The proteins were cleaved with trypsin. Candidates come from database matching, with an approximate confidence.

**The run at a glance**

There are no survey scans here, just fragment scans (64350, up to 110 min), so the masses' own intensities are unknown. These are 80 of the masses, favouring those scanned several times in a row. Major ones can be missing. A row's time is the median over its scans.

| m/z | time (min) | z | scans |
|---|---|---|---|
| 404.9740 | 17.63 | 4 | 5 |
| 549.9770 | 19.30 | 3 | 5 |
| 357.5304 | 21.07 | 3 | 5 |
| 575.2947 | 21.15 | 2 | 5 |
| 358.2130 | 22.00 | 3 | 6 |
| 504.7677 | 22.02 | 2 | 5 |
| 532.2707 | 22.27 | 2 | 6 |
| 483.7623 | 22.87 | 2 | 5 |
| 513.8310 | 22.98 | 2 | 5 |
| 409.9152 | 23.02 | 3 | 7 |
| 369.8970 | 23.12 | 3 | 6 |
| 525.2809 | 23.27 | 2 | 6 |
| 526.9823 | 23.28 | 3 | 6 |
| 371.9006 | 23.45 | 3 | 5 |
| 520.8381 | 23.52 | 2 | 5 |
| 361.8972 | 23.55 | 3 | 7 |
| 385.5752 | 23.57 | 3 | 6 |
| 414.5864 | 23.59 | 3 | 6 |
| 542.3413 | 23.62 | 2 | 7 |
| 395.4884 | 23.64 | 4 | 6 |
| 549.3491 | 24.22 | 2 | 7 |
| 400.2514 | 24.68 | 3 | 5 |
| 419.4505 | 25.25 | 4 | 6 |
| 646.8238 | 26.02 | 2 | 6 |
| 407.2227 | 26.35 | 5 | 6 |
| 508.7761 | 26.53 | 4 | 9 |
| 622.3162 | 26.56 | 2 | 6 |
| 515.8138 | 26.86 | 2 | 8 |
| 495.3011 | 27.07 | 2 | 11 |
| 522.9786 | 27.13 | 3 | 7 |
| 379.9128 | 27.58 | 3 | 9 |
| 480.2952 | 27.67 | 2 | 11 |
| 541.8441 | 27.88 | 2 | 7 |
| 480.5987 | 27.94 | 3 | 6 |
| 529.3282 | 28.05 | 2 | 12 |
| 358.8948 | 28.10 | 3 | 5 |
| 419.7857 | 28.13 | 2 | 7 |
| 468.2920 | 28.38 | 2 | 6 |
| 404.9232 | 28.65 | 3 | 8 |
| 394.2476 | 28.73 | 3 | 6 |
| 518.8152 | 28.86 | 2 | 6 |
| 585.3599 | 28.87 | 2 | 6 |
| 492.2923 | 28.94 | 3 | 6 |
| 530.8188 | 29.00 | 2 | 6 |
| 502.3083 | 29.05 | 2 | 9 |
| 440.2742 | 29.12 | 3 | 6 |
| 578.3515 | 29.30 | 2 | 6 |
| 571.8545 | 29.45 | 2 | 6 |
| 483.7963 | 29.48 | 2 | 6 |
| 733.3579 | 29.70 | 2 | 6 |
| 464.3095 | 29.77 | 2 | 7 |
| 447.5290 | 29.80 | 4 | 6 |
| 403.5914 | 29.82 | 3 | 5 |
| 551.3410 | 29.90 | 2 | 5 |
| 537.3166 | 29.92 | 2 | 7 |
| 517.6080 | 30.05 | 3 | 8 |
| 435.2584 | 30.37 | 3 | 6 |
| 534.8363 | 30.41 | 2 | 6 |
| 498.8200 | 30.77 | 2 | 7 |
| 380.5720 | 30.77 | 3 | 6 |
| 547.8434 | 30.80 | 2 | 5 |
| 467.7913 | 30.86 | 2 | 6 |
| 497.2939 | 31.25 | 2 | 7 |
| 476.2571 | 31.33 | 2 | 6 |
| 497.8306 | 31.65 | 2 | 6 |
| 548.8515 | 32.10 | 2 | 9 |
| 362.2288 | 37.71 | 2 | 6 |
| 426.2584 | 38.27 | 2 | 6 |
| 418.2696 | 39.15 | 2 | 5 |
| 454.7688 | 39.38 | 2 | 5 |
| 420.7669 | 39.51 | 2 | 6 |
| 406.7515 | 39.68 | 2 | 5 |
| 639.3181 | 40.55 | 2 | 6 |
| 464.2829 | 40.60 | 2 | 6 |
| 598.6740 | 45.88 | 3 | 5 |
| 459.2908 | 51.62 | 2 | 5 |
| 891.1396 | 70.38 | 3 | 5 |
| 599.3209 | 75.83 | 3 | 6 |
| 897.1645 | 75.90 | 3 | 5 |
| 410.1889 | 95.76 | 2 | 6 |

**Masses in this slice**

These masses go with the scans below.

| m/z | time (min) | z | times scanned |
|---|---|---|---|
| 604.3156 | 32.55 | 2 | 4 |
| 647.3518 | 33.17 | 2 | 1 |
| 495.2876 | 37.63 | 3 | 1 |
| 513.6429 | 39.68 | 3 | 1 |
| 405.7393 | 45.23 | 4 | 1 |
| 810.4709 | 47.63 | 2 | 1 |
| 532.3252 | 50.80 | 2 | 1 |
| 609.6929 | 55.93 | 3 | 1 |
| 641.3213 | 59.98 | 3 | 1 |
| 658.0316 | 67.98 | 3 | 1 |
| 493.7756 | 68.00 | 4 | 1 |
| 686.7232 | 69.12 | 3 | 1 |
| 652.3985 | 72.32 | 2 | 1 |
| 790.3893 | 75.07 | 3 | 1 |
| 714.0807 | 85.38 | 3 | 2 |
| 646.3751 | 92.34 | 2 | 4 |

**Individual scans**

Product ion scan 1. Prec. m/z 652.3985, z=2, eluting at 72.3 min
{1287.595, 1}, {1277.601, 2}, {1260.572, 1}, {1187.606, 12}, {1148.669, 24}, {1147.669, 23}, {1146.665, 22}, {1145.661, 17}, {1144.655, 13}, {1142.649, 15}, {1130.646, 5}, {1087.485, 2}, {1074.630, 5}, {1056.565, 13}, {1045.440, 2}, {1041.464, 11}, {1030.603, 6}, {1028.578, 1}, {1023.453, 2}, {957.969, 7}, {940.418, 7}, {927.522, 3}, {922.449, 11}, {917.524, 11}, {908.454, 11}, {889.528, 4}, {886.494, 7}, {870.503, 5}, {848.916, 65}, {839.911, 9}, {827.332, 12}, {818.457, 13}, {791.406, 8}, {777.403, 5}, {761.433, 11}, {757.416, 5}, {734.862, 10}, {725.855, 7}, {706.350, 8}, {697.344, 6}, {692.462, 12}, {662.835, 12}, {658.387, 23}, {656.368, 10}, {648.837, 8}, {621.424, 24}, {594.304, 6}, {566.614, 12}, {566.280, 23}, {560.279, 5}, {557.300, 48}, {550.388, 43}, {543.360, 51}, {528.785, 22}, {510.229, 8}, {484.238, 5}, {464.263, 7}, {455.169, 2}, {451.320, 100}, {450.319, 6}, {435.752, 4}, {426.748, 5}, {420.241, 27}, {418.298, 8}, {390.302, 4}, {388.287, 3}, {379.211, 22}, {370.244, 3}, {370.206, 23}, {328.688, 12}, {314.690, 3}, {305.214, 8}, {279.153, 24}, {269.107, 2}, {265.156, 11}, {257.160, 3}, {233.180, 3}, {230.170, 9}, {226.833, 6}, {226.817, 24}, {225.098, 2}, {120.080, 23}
Hits:
- (+304.21)-ILDDGVLVR - 90%
Peaks accounted for: {"y2-NH3+": 257.160, "intact tag": 305.214, "y3-NH3+": 370.244, "a1+": 390.302, "b1+": 418.298, "y5+": 543.360, "y6+": 658.387, "b4+": 761.433, "b5+": 818.457, "y8+": 886.494, "a6+": 889.528, "b6+": 917.524, "b7+": 1030.603}

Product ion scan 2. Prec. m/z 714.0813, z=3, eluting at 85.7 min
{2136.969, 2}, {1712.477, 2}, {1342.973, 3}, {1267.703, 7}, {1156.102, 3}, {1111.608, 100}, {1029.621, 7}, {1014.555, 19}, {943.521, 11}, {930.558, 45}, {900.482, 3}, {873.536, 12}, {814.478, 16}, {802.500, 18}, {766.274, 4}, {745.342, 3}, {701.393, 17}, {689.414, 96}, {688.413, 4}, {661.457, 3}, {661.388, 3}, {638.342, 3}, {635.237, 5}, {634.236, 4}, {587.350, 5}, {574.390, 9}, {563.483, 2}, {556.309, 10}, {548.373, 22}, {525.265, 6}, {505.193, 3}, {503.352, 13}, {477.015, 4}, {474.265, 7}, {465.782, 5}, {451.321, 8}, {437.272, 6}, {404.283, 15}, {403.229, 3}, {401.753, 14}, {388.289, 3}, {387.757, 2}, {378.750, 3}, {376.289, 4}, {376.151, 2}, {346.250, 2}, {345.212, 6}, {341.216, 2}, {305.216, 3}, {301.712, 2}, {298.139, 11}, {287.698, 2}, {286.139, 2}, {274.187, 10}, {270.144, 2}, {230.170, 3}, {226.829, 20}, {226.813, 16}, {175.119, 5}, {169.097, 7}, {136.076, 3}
Hits:
- (+304.21)-VVADIAGVPAQ(+0.98)INIAEVR - 99%
Peaks accounted for: {"int(PA)": 169.097, "y1+": 175.119, "y2+": 274.187, "int(VAD)": 286.139, "int(PAQ(+0.98))": 298.139, "intact tag": 305.216, "int(INI)": 341.216, "a1+": 376.289, "y3+": 403.229, "b1+": 404.283, "y4+": 474.265, "b2+": 503.352, "int(PAQ(+0.98)IN)": 525.265, "y10++": 556.309, "b3+": 574.390, "y5+": 587.350, "b4+": 689.414, "y6+": 701.393, "b5+": 802.500, "y7+": 814.478, "b6+": 873.536, "b7+": 930.558, "y8+": 943.521, "y9+": 1014.555, "b8+": 1029.621, "y10+": 1111.608, "y12+": 1267.703}

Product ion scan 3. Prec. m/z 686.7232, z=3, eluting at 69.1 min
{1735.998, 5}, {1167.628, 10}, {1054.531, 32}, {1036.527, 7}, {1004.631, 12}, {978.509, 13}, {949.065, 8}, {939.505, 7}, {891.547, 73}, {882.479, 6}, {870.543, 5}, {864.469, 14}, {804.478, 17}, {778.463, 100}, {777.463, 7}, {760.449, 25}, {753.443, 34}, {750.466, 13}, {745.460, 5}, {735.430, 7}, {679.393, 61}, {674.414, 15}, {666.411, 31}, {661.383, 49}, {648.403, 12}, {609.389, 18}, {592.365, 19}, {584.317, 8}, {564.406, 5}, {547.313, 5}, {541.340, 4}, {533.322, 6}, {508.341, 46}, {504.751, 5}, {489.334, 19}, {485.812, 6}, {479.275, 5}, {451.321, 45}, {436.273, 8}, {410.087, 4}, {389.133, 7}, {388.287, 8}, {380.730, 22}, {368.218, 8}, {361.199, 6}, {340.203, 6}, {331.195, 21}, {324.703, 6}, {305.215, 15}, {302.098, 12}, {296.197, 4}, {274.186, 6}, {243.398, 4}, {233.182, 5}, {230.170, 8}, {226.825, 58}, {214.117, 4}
Hits:
- (+304.21)-SSISVLIN(+0.98)GESGTGK(+304.21) - 90%
Peaks accounted for: {"y3-H2O++": 296.197, "int(N(+0.98)GE)": 302.098, "intact tag": 305.215, "y4-H2O++": 324.703, "y5-H2O++": 368.218, "int(N(+0.98)GES)": 389.133, "y1+": 451.321, "b2+": 479.275, "y2+": 508.341, "y9++": 584.317, "b3+": 592.365, "y3+": 609.389, "y4-H2O+": 648.403, "b4-H2O+": 661.383, "y4+": 666.411, "b4+": 679.393, "y5-H2O+": 735.430, "a5+": 750.466, "y5+": 753.443, "b5-H2O+": 760.449, "b5+": 778.463, "y6-H2O+": 864.469, "y6+": 882.479, "b6+": 891.547, "y7+": 939.505, "b7+": 1004.631, "y8-H2O+": 1036.527, "y8+": 1054.531, "y9+": 1167.628}

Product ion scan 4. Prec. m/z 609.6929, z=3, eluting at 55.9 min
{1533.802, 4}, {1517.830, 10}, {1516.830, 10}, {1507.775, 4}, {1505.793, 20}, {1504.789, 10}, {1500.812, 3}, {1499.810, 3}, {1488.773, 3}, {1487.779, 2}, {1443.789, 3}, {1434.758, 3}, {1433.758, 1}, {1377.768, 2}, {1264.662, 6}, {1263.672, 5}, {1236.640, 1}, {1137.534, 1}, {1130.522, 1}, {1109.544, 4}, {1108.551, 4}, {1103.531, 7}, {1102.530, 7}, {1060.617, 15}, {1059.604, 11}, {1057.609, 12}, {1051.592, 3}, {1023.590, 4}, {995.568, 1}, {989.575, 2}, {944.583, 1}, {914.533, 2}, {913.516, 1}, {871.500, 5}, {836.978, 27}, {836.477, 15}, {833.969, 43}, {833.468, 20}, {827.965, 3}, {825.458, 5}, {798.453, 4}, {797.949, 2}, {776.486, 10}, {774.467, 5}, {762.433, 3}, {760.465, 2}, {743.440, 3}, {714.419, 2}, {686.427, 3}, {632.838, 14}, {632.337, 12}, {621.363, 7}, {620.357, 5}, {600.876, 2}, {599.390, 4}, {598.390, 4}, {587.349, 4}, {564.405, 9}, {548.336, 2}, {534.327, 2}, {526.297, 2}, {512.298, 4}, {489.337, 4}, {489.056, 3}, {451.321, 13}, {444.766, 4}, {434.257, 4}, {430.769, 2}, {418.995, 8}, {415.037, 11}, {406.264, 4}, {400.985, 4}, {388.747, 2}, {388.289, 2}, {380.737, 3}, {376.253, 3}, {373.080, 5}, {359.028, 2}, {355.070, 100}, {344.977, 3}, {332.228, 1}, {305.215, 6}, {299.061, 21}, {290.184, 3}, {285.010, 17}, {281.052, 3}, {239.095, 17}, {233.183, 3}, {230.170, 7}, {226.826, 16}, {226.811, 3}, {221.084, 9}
Hits:
- (+304.21)-ALRDQYPDLK(+304.21) - 90%
Peaks accounted for: {"intact tag": 305.215, "b1+": 376.253, "b4++": 380.737, "y4++": 388.747, "b5++": 444.766, "y1+": 451.321, "b2+": 489.337, "b6++": 526.297, "y2+": 564.405, "b8++": 632.337, "b8++ 13C": 632.838, "b4-NH3+": 743.440, "b4+": 760.465, "y4+": 776.486, "b5-NH3+": 871.500, "a6+": 1023.590, "b6+": 1051.592, "b8+": 1263.672}

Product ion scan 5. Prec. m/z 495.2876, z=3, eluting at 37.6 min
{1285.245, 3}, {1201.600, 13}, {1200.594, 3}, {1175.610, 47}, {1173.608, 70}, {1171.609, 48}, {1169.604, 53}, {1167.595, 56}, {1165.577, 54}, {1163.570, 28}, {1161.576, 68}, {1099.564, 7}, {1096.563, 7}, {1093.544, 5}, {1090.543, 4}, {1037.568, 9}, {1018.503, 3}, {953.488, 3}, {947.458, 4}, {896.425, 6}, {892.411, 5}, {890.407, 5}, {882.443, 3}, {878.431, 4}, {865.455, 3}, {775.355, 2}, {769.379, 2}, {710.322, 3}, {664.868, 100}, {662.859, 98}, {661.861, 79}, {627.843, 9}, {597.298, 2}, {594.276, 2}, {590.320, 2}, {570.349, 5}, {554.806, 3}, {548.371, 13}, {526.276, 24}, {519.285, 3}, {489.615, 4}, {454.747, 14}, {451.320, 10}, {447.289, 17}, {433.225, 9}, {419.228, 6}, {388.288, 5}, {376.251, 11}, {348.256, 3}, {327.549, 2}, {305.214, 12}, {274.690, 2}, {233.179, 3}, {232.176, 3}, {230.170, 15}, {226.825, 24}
Hits: unassigned

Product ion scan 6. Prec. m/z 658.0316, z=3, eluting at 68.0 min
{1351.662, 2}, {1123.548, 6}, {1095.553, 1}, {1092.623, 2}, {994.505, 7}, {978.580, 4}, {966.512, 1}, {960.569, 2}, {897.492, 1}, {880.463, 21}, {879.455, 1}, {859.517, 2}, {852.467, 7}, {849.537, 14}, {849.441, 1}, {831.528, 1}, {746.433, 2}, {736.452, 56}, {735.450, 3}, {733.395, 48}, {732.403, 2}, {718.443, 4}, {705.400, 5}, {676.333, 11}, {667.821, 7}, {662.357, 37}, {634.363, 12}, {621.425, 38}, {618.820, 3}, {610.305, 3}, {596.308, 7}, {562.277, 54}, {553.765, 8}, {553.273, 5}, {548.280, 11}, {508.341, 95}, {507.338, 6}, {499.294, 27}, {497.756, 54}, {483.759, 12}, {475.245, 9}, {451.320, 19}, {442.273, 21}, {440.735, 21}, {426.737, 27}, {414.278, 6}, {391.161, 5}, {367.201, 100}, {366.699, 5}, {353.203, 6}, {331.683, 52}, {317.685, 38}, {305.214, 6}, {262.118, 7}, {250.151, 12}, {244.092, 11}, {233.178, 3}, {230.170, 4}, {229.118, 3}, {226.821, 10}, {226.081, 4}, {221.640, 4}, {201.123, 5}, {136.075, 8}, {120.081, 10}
Hits:
- (+304.21)-HGYAFNELDLGK(+304.21) - 99%
Peaks accounted for: {"imm(F)": 120.081, "imm(Y)": 136.075, "int(LD-CO)": 201.123, "b1++": 221.640, "int(NE-H2O)": 226.081, "int(LD)": 229.118, "int(NE)": 244.092, "b2++": 250.151, "int(FN)": 262.118, "intact tag": 305.214, "b3++": 331.683, "b4++": 367.201, "int(FNE)": 391.161, "a1+": 414.278, "b5++": 440.735, "b1+": 442.273, "y1+": 451.320, "b6++": 497.756, "b2+": 499.294, "y2+": 508.341, "b7-H2O++": 553.273, "b7-NH3++": 553.765, "b7++": 562.277, "b8-NH3++": 610.305, "b8++": 618.820, "y3+": 621.425, "a3+": 634.363, "b3+": 662.357, "b9-NH3++": 667.821, "b9++": 676.333, "a4+": 705.400, "y4-H2O+": 718.443, "b4+": 733.395, "y4+": 736.452, "y5-H2O+": 831.528, "y5+": 849.537, "a5+": 852.467, "b5+": 880.463, "y6-H2O+": 960.569, "a6+": 966.512, "y6+": 978.580, "b6+": 994.505, "y7+": 1092.623, "a7+": 1095.553, "b7+": 1123.548, "b9+": 1351.662}

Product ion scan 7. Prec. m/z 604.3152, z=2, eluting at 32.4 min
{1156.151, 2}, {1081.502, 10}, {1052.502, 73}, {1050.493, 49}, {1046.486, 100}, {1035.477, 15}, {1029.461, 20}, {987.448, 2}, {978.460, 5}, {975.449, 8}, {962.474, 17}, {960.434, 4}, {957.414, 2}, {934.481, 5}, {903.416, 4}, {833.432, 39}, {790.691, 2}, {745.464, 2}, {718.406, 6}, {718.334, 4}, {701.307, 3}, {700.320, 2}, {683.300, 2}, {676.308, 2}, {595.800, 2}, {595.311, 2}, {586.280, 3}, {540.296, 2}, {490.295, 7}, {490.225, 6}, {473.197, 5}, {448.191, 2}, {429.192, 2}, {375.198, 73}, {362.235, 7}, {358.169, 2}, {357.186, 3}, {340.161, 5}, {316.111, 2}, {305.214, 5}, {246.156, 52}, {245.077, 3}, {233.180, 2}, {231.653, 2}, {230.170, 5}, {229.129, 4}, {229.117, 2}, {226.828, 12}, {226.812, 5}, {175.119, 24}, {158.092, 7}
Hits:
- (+304.21)-GQDLDEAR - 99%
Peaks accounted for: {"y1-NH3+": 158.092, "y1+": 175.119, "int(DL)": 229.117, "y2-NH3+": 229.129, "int(DE)": 245.077, "y2+": 246.156, "intact tag": 305.214, "int(DEA)": 316.111, "y3-H2O+": 357.186, "y3-NH3+": 358.169, "b1+": 362.235, "y3+": 375.198, "y4-NH3+": 473.197, "y4+": 490.225, "b2+": 490.295, "y5-NH3+": 586.280, "prec-H2O++": 595.311, "prec-NH3++": 595.800, "y6-H2O+": 700.320, "y6-NH3+": 701.307, "y6+": 718.334, "b4+": 718.406, "b5+": 833.432, "a6+": 934.481, "b6+": 962.474}

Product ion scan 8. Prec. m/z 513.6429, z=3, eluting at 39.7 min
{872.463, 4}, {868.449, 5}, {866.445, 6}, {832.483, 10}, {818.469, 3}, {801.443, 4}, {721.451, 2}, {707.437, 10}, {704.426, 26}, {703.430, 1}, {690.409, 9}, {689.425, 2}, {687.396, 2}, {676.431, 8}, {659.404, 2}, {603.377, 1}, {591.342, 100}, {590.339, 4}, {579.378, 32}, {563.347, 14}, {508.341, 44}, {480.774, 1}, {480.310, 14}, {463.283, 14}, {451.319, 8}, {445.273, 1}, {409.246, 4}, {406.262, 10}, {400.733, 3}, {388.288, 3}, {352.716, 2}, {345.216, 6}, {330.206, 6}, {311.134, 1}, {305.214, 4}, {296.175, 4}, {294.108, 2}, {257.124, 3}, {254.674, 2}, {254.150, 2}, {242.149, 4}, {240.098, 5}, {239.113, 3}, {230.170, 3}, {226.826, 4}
Hits:
- (+304.21)-TGQIQQAGK(+304.21) - 99%
Peaks accounted for: {"int(QI)": 242.149, "y2++": 254.674, "int(QQ)": 257.124, "intact tag": 305.214, "b1+": 406.262, "b2-H2O+": 445.273, "y1+": 451.319, "b2+": 463.283, "y2+": 508.341, "a3+": 563.347, "y3+": 579.378, "b3+": 591.342, "a4+": 676.431, "b4-NH3+": 687.396, "y4-H2O+": 689.425, "y4-NH3+": 690.409, "b4+": 704.426, "y4+": 707.437, "y5-NH3+": 818.469, "b5+": 832.483}

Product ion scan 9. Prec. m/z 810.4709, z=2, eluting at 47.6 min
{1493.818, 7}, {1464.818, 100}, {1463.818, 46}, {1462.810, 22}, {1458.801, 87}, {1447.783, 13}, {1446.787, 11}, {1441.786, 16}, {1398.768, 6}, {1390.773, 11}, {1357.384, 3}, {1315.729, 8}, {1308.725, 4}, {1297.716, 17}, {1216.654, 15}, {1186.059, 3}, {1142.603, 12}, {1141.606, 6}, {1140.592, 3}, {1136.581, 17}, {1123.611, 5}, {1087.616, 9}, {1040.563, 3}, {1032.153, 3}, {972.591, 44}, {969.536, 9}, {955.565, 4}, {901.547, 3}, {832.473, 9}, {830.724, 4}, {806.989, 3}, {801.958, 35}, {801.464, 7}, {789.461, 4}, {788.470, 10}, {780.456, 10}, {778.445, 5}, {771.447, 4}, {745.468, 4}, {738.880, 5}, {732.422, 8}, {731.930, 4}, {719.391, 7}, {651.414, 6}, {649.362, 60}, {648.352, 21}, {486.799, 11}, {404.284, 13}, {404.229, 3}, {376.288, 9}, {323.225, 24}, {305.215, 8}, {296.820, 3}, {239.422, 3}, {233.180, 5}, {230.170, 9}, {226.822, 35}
Hits:
- (+304.21)-NSAAIAHAEK(+304.21) - 75%
- something unlisted - 25%
Peaks accounted for: {"y6++": 486.799, "b4+": 648.352, "y4-NH3+": 771.447, "y4+": 788.470, "prec-H2O++": 801.464, "prec-NH3++": 801.958, "b6+": 832.473, "y6-NH3+": 955.565, "b7+": 969.536, "y6+": 972.591, "b8+": 1040.563}

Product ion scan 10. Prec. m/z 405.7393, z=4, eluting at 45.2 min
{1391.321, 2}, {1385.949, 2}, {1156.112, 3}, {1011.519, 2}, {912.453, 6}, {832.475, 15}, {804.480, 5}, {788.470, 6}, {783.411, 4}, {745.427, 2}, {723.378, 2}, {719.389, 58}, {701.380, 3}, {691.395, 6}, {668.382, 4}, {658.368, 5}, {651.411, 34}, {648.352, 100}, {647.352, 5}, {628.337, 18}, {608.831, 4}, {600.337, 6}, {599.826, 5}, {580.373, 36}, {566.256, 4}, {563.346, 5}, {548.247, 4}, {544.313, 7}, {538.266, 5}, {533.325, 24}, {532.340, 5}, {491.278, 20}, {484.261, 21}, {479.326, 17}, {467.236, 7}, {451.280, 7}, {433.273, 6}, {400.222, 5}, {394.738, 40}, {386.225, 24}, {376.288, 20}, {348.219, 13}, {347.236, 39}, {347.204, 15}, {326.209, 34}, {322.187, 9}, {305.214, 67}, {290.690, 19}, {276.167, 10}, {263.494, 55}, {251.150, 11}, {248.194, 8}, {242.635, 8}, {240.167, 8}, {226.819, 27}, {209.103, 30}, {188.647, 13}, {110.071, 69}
Hits:
- (+304.21)-NSAAIAHAEK(+304.21) - 85%
- something unlisted - 15%
Peaks accounted for: {"imm(H)": 110.071, "y4+++": 263.494, "y2++": 290.690, "y3++": 326.209, "y4-NH3++": 386.225, "y4++": 394.738, "y2-NH3+": 563.346, "y2+": 580.373, "y3+": 651.411, "y4+": 788.470}

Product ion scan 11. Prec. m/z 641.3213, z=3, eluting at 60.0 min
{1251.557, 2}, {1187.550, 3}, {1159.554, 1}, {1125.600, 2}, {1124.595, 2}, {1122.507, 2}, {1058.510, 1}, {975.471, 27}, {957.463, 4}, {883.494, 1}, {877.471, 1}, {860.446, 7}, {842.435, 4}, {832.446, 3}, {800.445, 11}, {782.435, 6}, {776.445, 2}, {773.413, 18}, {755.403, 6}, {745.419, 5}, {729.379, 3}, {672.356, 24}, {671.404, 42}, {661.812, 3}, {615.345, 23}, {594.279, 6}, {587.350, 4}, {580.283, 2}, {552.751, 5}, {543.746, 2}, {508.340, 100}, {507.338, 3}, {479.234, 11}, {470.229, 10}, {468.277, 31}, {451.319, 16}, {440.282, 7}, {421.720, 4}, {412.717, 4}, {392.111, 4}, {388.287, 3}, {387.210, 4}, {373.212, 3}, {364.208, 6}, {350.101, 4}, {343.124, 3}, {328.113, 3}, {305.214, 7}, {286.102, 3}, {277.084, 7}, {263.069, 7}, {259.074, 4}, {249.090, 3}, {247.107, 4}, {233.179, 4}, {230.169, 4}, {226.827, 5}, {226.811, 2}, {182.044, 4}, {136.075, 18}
Hits:
- (+304.21)-YFGTSDM(+15.99)EYGK(+304.21) - 99%
Peaks accounted for: {"imm(Y)": 136.075, "int(M(+15.99)E-CO)": 249.090, "int(M(+15.99)E-H2O)": 259.074, "int(DM(+15.99))": 263.069, "int(M(+15.99)E)": 277.084, "intact tag": 305.214, "int(SDM(+15.99))": 350.101, "int(DM(+15.99)E)": 392.111, "a1+": 440.282, "y1+": 451.319, "b1+": 468.277, "y2+": 508.340, "a2+": 587.350, "b2+": 615.345, "y3+": 671.404, "a4+": 745.419, "b4-H2O+": 755.403, "b4+": 773.413, "y4-H2O+": 782.435, "y4+": 800.445, "a5+": 832.446, "b5-H2O+": 842.435, "b5+": 860.446, "b6-H2O+": 957.463, "b6+": 975.471, "b7-CH4SO+": 1058.510, "b7+": 1122.507, "b8-CH4SO+": 1187.550, "b8+": 1251.557}

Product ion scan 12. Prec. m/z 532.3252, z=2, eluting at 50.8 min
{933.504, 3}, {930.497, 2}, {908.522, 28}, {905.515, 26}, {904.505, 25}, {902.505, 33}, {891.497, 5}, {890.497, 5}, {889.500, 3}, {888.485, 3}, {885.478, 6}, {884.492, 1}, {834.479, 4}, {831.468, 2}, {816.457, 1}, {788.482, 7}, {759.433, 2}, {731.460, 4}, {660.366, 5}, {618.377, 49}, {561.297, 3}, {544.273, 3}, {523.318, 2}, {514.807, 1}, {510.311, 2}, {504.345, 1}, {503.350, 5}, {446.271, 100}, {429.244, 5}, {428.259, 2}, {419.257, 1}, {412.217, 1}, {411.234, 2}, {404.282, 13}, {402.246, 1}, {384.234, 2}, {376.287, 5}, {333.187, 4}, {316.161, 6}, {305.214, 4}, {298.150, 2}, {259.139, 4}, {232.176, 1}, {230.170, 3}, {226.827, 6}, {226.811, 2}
Hits:
- (+304.21)-VVDIGTR - 99%
Peaks accounted for: {"y2-NH3+": 259.139, "intact tag": 305.214, "y3-NH3+": 316.161, "y3+": 333.187, "a1+": 376.287, "b1+": 404.282, "y4-H2O+": 428.259, "y4-NH3+": 429.244, "y4+": 446.271, "b2+": 503.350, "prec-H2O++": 523.318, "y5-NH3+": 544.273, "y5+": 561.297, "b3+": 618.377, "y6+": 660.366, "b4+": 731.460, "b5+": 788.482}

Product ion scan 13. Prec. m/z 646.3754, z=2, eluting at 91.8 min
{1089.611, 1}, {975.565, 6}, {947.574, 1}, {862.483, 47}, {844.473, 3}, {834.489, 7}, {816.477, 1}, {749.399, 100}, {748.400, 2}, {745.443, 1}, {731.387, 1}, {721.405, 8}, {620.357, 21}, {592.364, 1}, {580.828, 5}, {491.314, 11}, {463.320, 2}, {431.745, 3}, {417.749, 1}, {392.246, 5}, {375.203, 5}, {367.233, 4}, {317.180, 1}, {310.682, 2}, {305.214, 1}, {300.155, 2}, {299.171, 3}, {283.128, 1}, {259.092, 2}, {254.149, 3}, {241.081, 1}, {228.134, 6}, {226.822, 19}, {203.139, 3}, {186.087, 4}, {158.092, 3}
Hits:
- (+304.21)-SVEEILNAL - 99%
Peaks accounted for: {"int(NA-CO)": 158.092, "int(NA)": 186.087, "y2+": 203.139, "int(LN)": 228.134, "int(EE-H2O)": 241.081, "int(EE)": 259.092, "y3-H2O+": 299.171, "y3-NH3+": 300.155, "intact tag": 305.214, "y3+": 317.180, "b1+": 392.246, "a2+": 463.320, "b2+": 491.314, "a3+": 592.364, "b3+": 620.357, "a4+": 721.405, "b4-H2O+": 731.387, "b4+": 749.399, "a5+": 834.489, "b5-H2O+": 844.473, "b5+": 862.483, "a6+": 947.574, "b6+": 975.565, "b7+": 1089.611}

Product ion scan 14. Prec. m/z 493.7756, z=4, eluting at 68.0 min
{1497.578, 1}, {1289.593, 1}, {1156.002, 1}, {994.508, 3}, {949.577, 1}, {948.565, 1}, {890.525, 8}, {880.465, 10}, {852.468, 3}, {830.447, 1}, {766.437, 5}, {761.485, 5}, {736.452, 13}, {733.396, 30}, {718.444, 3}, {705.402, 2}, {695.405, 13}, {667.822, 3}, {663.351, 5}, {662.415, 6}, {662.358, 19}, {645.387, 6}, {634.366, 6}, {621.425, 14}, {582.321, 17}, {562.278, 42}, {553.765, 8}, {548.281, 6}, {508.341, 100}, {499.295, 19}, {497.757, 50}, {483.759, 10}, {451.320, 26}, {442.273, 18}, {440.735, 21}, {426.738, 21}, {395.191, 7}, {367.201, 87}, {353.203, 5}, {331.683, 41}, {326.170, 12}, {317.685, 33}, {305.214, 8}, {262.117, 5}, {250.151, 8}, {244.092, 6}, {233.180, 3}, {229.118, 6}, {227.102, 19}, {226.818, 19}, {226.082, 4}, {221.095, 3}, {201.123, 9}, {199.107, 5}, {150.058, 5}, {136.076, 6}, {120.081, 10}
The same neutral mass as scan 6, in a different charge state and at about the same time. The peaks in common include that scan's b5++, b6+, b6++, b7++, y1+, y2+, y3+ and y4+.
Hits:
- (+304.21)-HGYAFNELDLGK(+304.21) - 99%
Peaks accounted for: {"imm(F)": 120.081, "imm(Y)": 136.076, "int(LD-CO)": 201.123, "int(NE-H2O)": 226.082, "int(LD)": 229.118, "int(NE)": 244.092, "b2++": 250.151, "int(FN)": 262.117, "intact tag": 305.214, "b3++": 331.683, "b4++": 367.201, "b5++": 440.735, "b1+": 442.273, "y1+": 451.320, "b6++": 497.757, "b2+": 499.295, "y2+": 508.341, "b7-NH3++": 553.765, "b7++": 562.278, "y3+": 621.425, "a3+": 634.366, "b3+": 662.358, "b9-NH3++": 667.822, "a4+": 705.402, "y4-H2O+": 718.444, "b4+": 733.396, "y4+": 736.452, "a5+": 852.468, "b5+": 880.465, "b6+": 994.508}

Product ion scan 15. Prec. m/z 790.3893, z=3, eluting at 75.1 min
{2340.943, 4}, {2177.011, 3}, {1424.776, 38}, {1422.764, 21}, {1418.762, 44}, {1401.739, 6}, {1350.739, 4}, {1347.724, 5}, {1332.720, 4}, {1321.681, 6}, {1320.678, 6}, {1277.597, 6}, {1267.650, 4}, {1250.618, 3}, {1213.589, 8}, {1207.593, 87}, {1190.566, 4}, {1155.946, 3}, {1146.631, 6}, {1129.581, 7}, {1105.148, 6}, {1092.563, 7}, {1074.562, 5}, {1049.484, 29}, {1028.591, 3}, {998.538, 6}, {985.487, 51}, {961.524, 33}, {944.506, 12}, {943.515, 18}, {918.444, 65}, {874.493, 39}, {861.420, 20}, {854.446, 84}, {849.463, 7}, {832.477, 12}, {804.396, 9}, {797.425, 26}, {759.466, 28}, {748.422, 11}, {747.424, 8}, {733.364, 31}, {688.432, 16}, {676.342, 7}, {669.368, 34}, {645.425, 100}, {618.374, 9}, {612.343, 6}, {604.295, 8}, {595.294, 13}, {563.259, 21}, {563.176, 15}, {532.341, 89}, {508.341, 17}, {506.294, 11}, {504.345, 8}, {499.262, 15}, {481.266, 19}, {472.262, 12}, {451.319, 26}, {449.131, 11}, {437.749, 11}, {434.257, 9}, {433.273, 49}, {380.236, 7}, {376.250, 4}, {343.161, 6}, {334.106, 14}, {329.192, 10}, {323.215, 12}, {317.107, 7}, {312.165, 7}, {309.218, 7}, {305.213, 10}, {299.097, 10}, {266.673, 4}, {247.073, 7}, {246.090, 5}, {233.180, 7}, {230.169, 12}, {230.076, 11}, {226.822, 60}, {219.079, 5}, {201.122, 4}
Hits:
- (+304.21)-QVINDSMDIMGGAGISM(+15.99)GPR - 99%
Peaks accounted for: {"int(IS)": 201.122, "int(SM)": 219.079, "int(ND)": 230.076, "int(MGG)": 246.090, "int(MD)": 247.073, "int(NDS-H2O)": 299.097, "intact tag": 305.213, "y3-NH3+": 312.165, "int(NDS)": 317.107, "y3+": 329.192, "int(DSM)": 334.106, "int(IND)": 343.161, "b1+": 433.273, "int(DSMD)": 449.131, "y5-CH4SO+": 499.262, "a2+": 504.345, "b2+": 532.341, "y5+": 563.259, "y6-CH4SO+": 612.343, "b3+": 645.425, "y7-CH4SO+": 669.368, "y6+": 676.342, "y7+": 733.364, "b4+": 759.466, "y9-CH4SO+": 797.425, "y8+": 804.396, "y10-CH4SO+": 854.446, "y9+": 861.420, "b5+": 874.493, "y10+": 918.444, "b6-H2O+": 943.515, "b6-NH3+": 944.506, "b6+": 961.524, "y11-CH4SO+": 985.487, "y11+": 1049.484, "b7-H2O+": 1074.562, "b7+": 1092.563, "b8-NH3+": 1190.566, "b8+": 1207.593, "y13-CH4SO+": 1213.589, "y13+": 1277.597, "b9+": 1320.678, "b9+ 13C": 1321.681, "b19-H2O+": 2177.011}

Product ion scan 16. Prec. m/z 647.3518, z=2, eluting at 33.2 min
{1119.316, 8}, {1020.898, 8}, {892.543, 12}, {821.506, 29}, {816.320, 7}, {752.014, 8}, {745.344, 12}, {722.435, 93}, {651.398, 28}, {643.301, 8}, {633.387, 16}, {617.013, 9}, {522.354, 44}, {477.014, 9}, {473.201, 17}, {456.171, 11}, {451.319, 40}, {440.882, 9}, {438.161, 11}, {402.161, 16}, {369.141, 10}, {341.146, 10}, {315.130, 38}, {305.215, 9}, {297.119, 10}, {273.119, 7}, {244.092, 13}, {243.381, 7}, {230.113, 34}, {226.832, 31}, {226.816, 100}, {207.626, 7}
Hits:
- SANEAVAEAK(+304.21) - 99%
Peaks accounted for: {"int(NE)": 244.092, "b3+": 273.119, "int(ANE-H2O)": 297.119, "intact tag": 305.215, "int(ANE)": 315.130, "b4+": 402.161, "y1+": 451.319, "b5-NH3+": 456.171, "b5+": 473.201, "y2+": 522.354, "y3-H2O+": 633.387, "b7+": 643.301, "y3+": 651.398, "y4+": 722.435, "y5+": 821.506, "y6+": 892.543}

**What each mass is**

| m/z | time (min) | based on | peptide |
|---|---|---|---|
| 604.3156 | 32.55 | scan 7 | (+304.21)-GQDLDEAR |
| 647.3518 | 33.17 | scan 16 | SANEAVAEAK(+304.21) |
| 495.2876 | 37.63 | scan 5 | unknown |
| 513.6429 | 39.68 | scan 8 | (+304.21)-TGQIQQAGK(+304.21) |
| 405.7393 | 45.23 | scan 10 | (+304.21)-NSAAIAHAEK(+304.21) |
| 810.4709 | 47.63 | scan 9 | (+304.21)-NSAAIAHAEK(+304.21) (uncertain) |
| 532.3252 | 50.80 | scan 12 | (+304.21)-VVDIGTR |
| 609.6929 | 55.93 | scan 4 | (+304.21)-ALRDQYPDLK(+304.21) |
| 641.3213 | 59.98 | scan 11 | (+304.21)-YFGTSDM(+15.99)EYGK(+304.21) |
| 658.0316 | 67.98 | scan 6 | (+304.21)-HGYAFNELDLGK(+304.21) |
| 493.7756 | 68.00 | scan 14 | (+304.21)-HGYAFNELDLGK(+304.21) |
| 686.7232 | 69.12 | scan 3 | (+304.21)-SSISVLIN(+0.98)GESGTGK(+304.21) |
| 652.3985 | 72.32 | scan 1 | (+304.21)-ILDDGVLVR |
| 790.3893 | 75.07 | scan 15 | (+304.21)-QVINDSMDIMGGAGISM(+15.99)GPR |
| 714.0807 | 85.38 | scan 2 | (+304.21)-VVADIAGVPAQ(+0.98)INIAEVR |
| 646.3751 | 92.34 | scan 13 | (+304.21)-SVEEILNAL |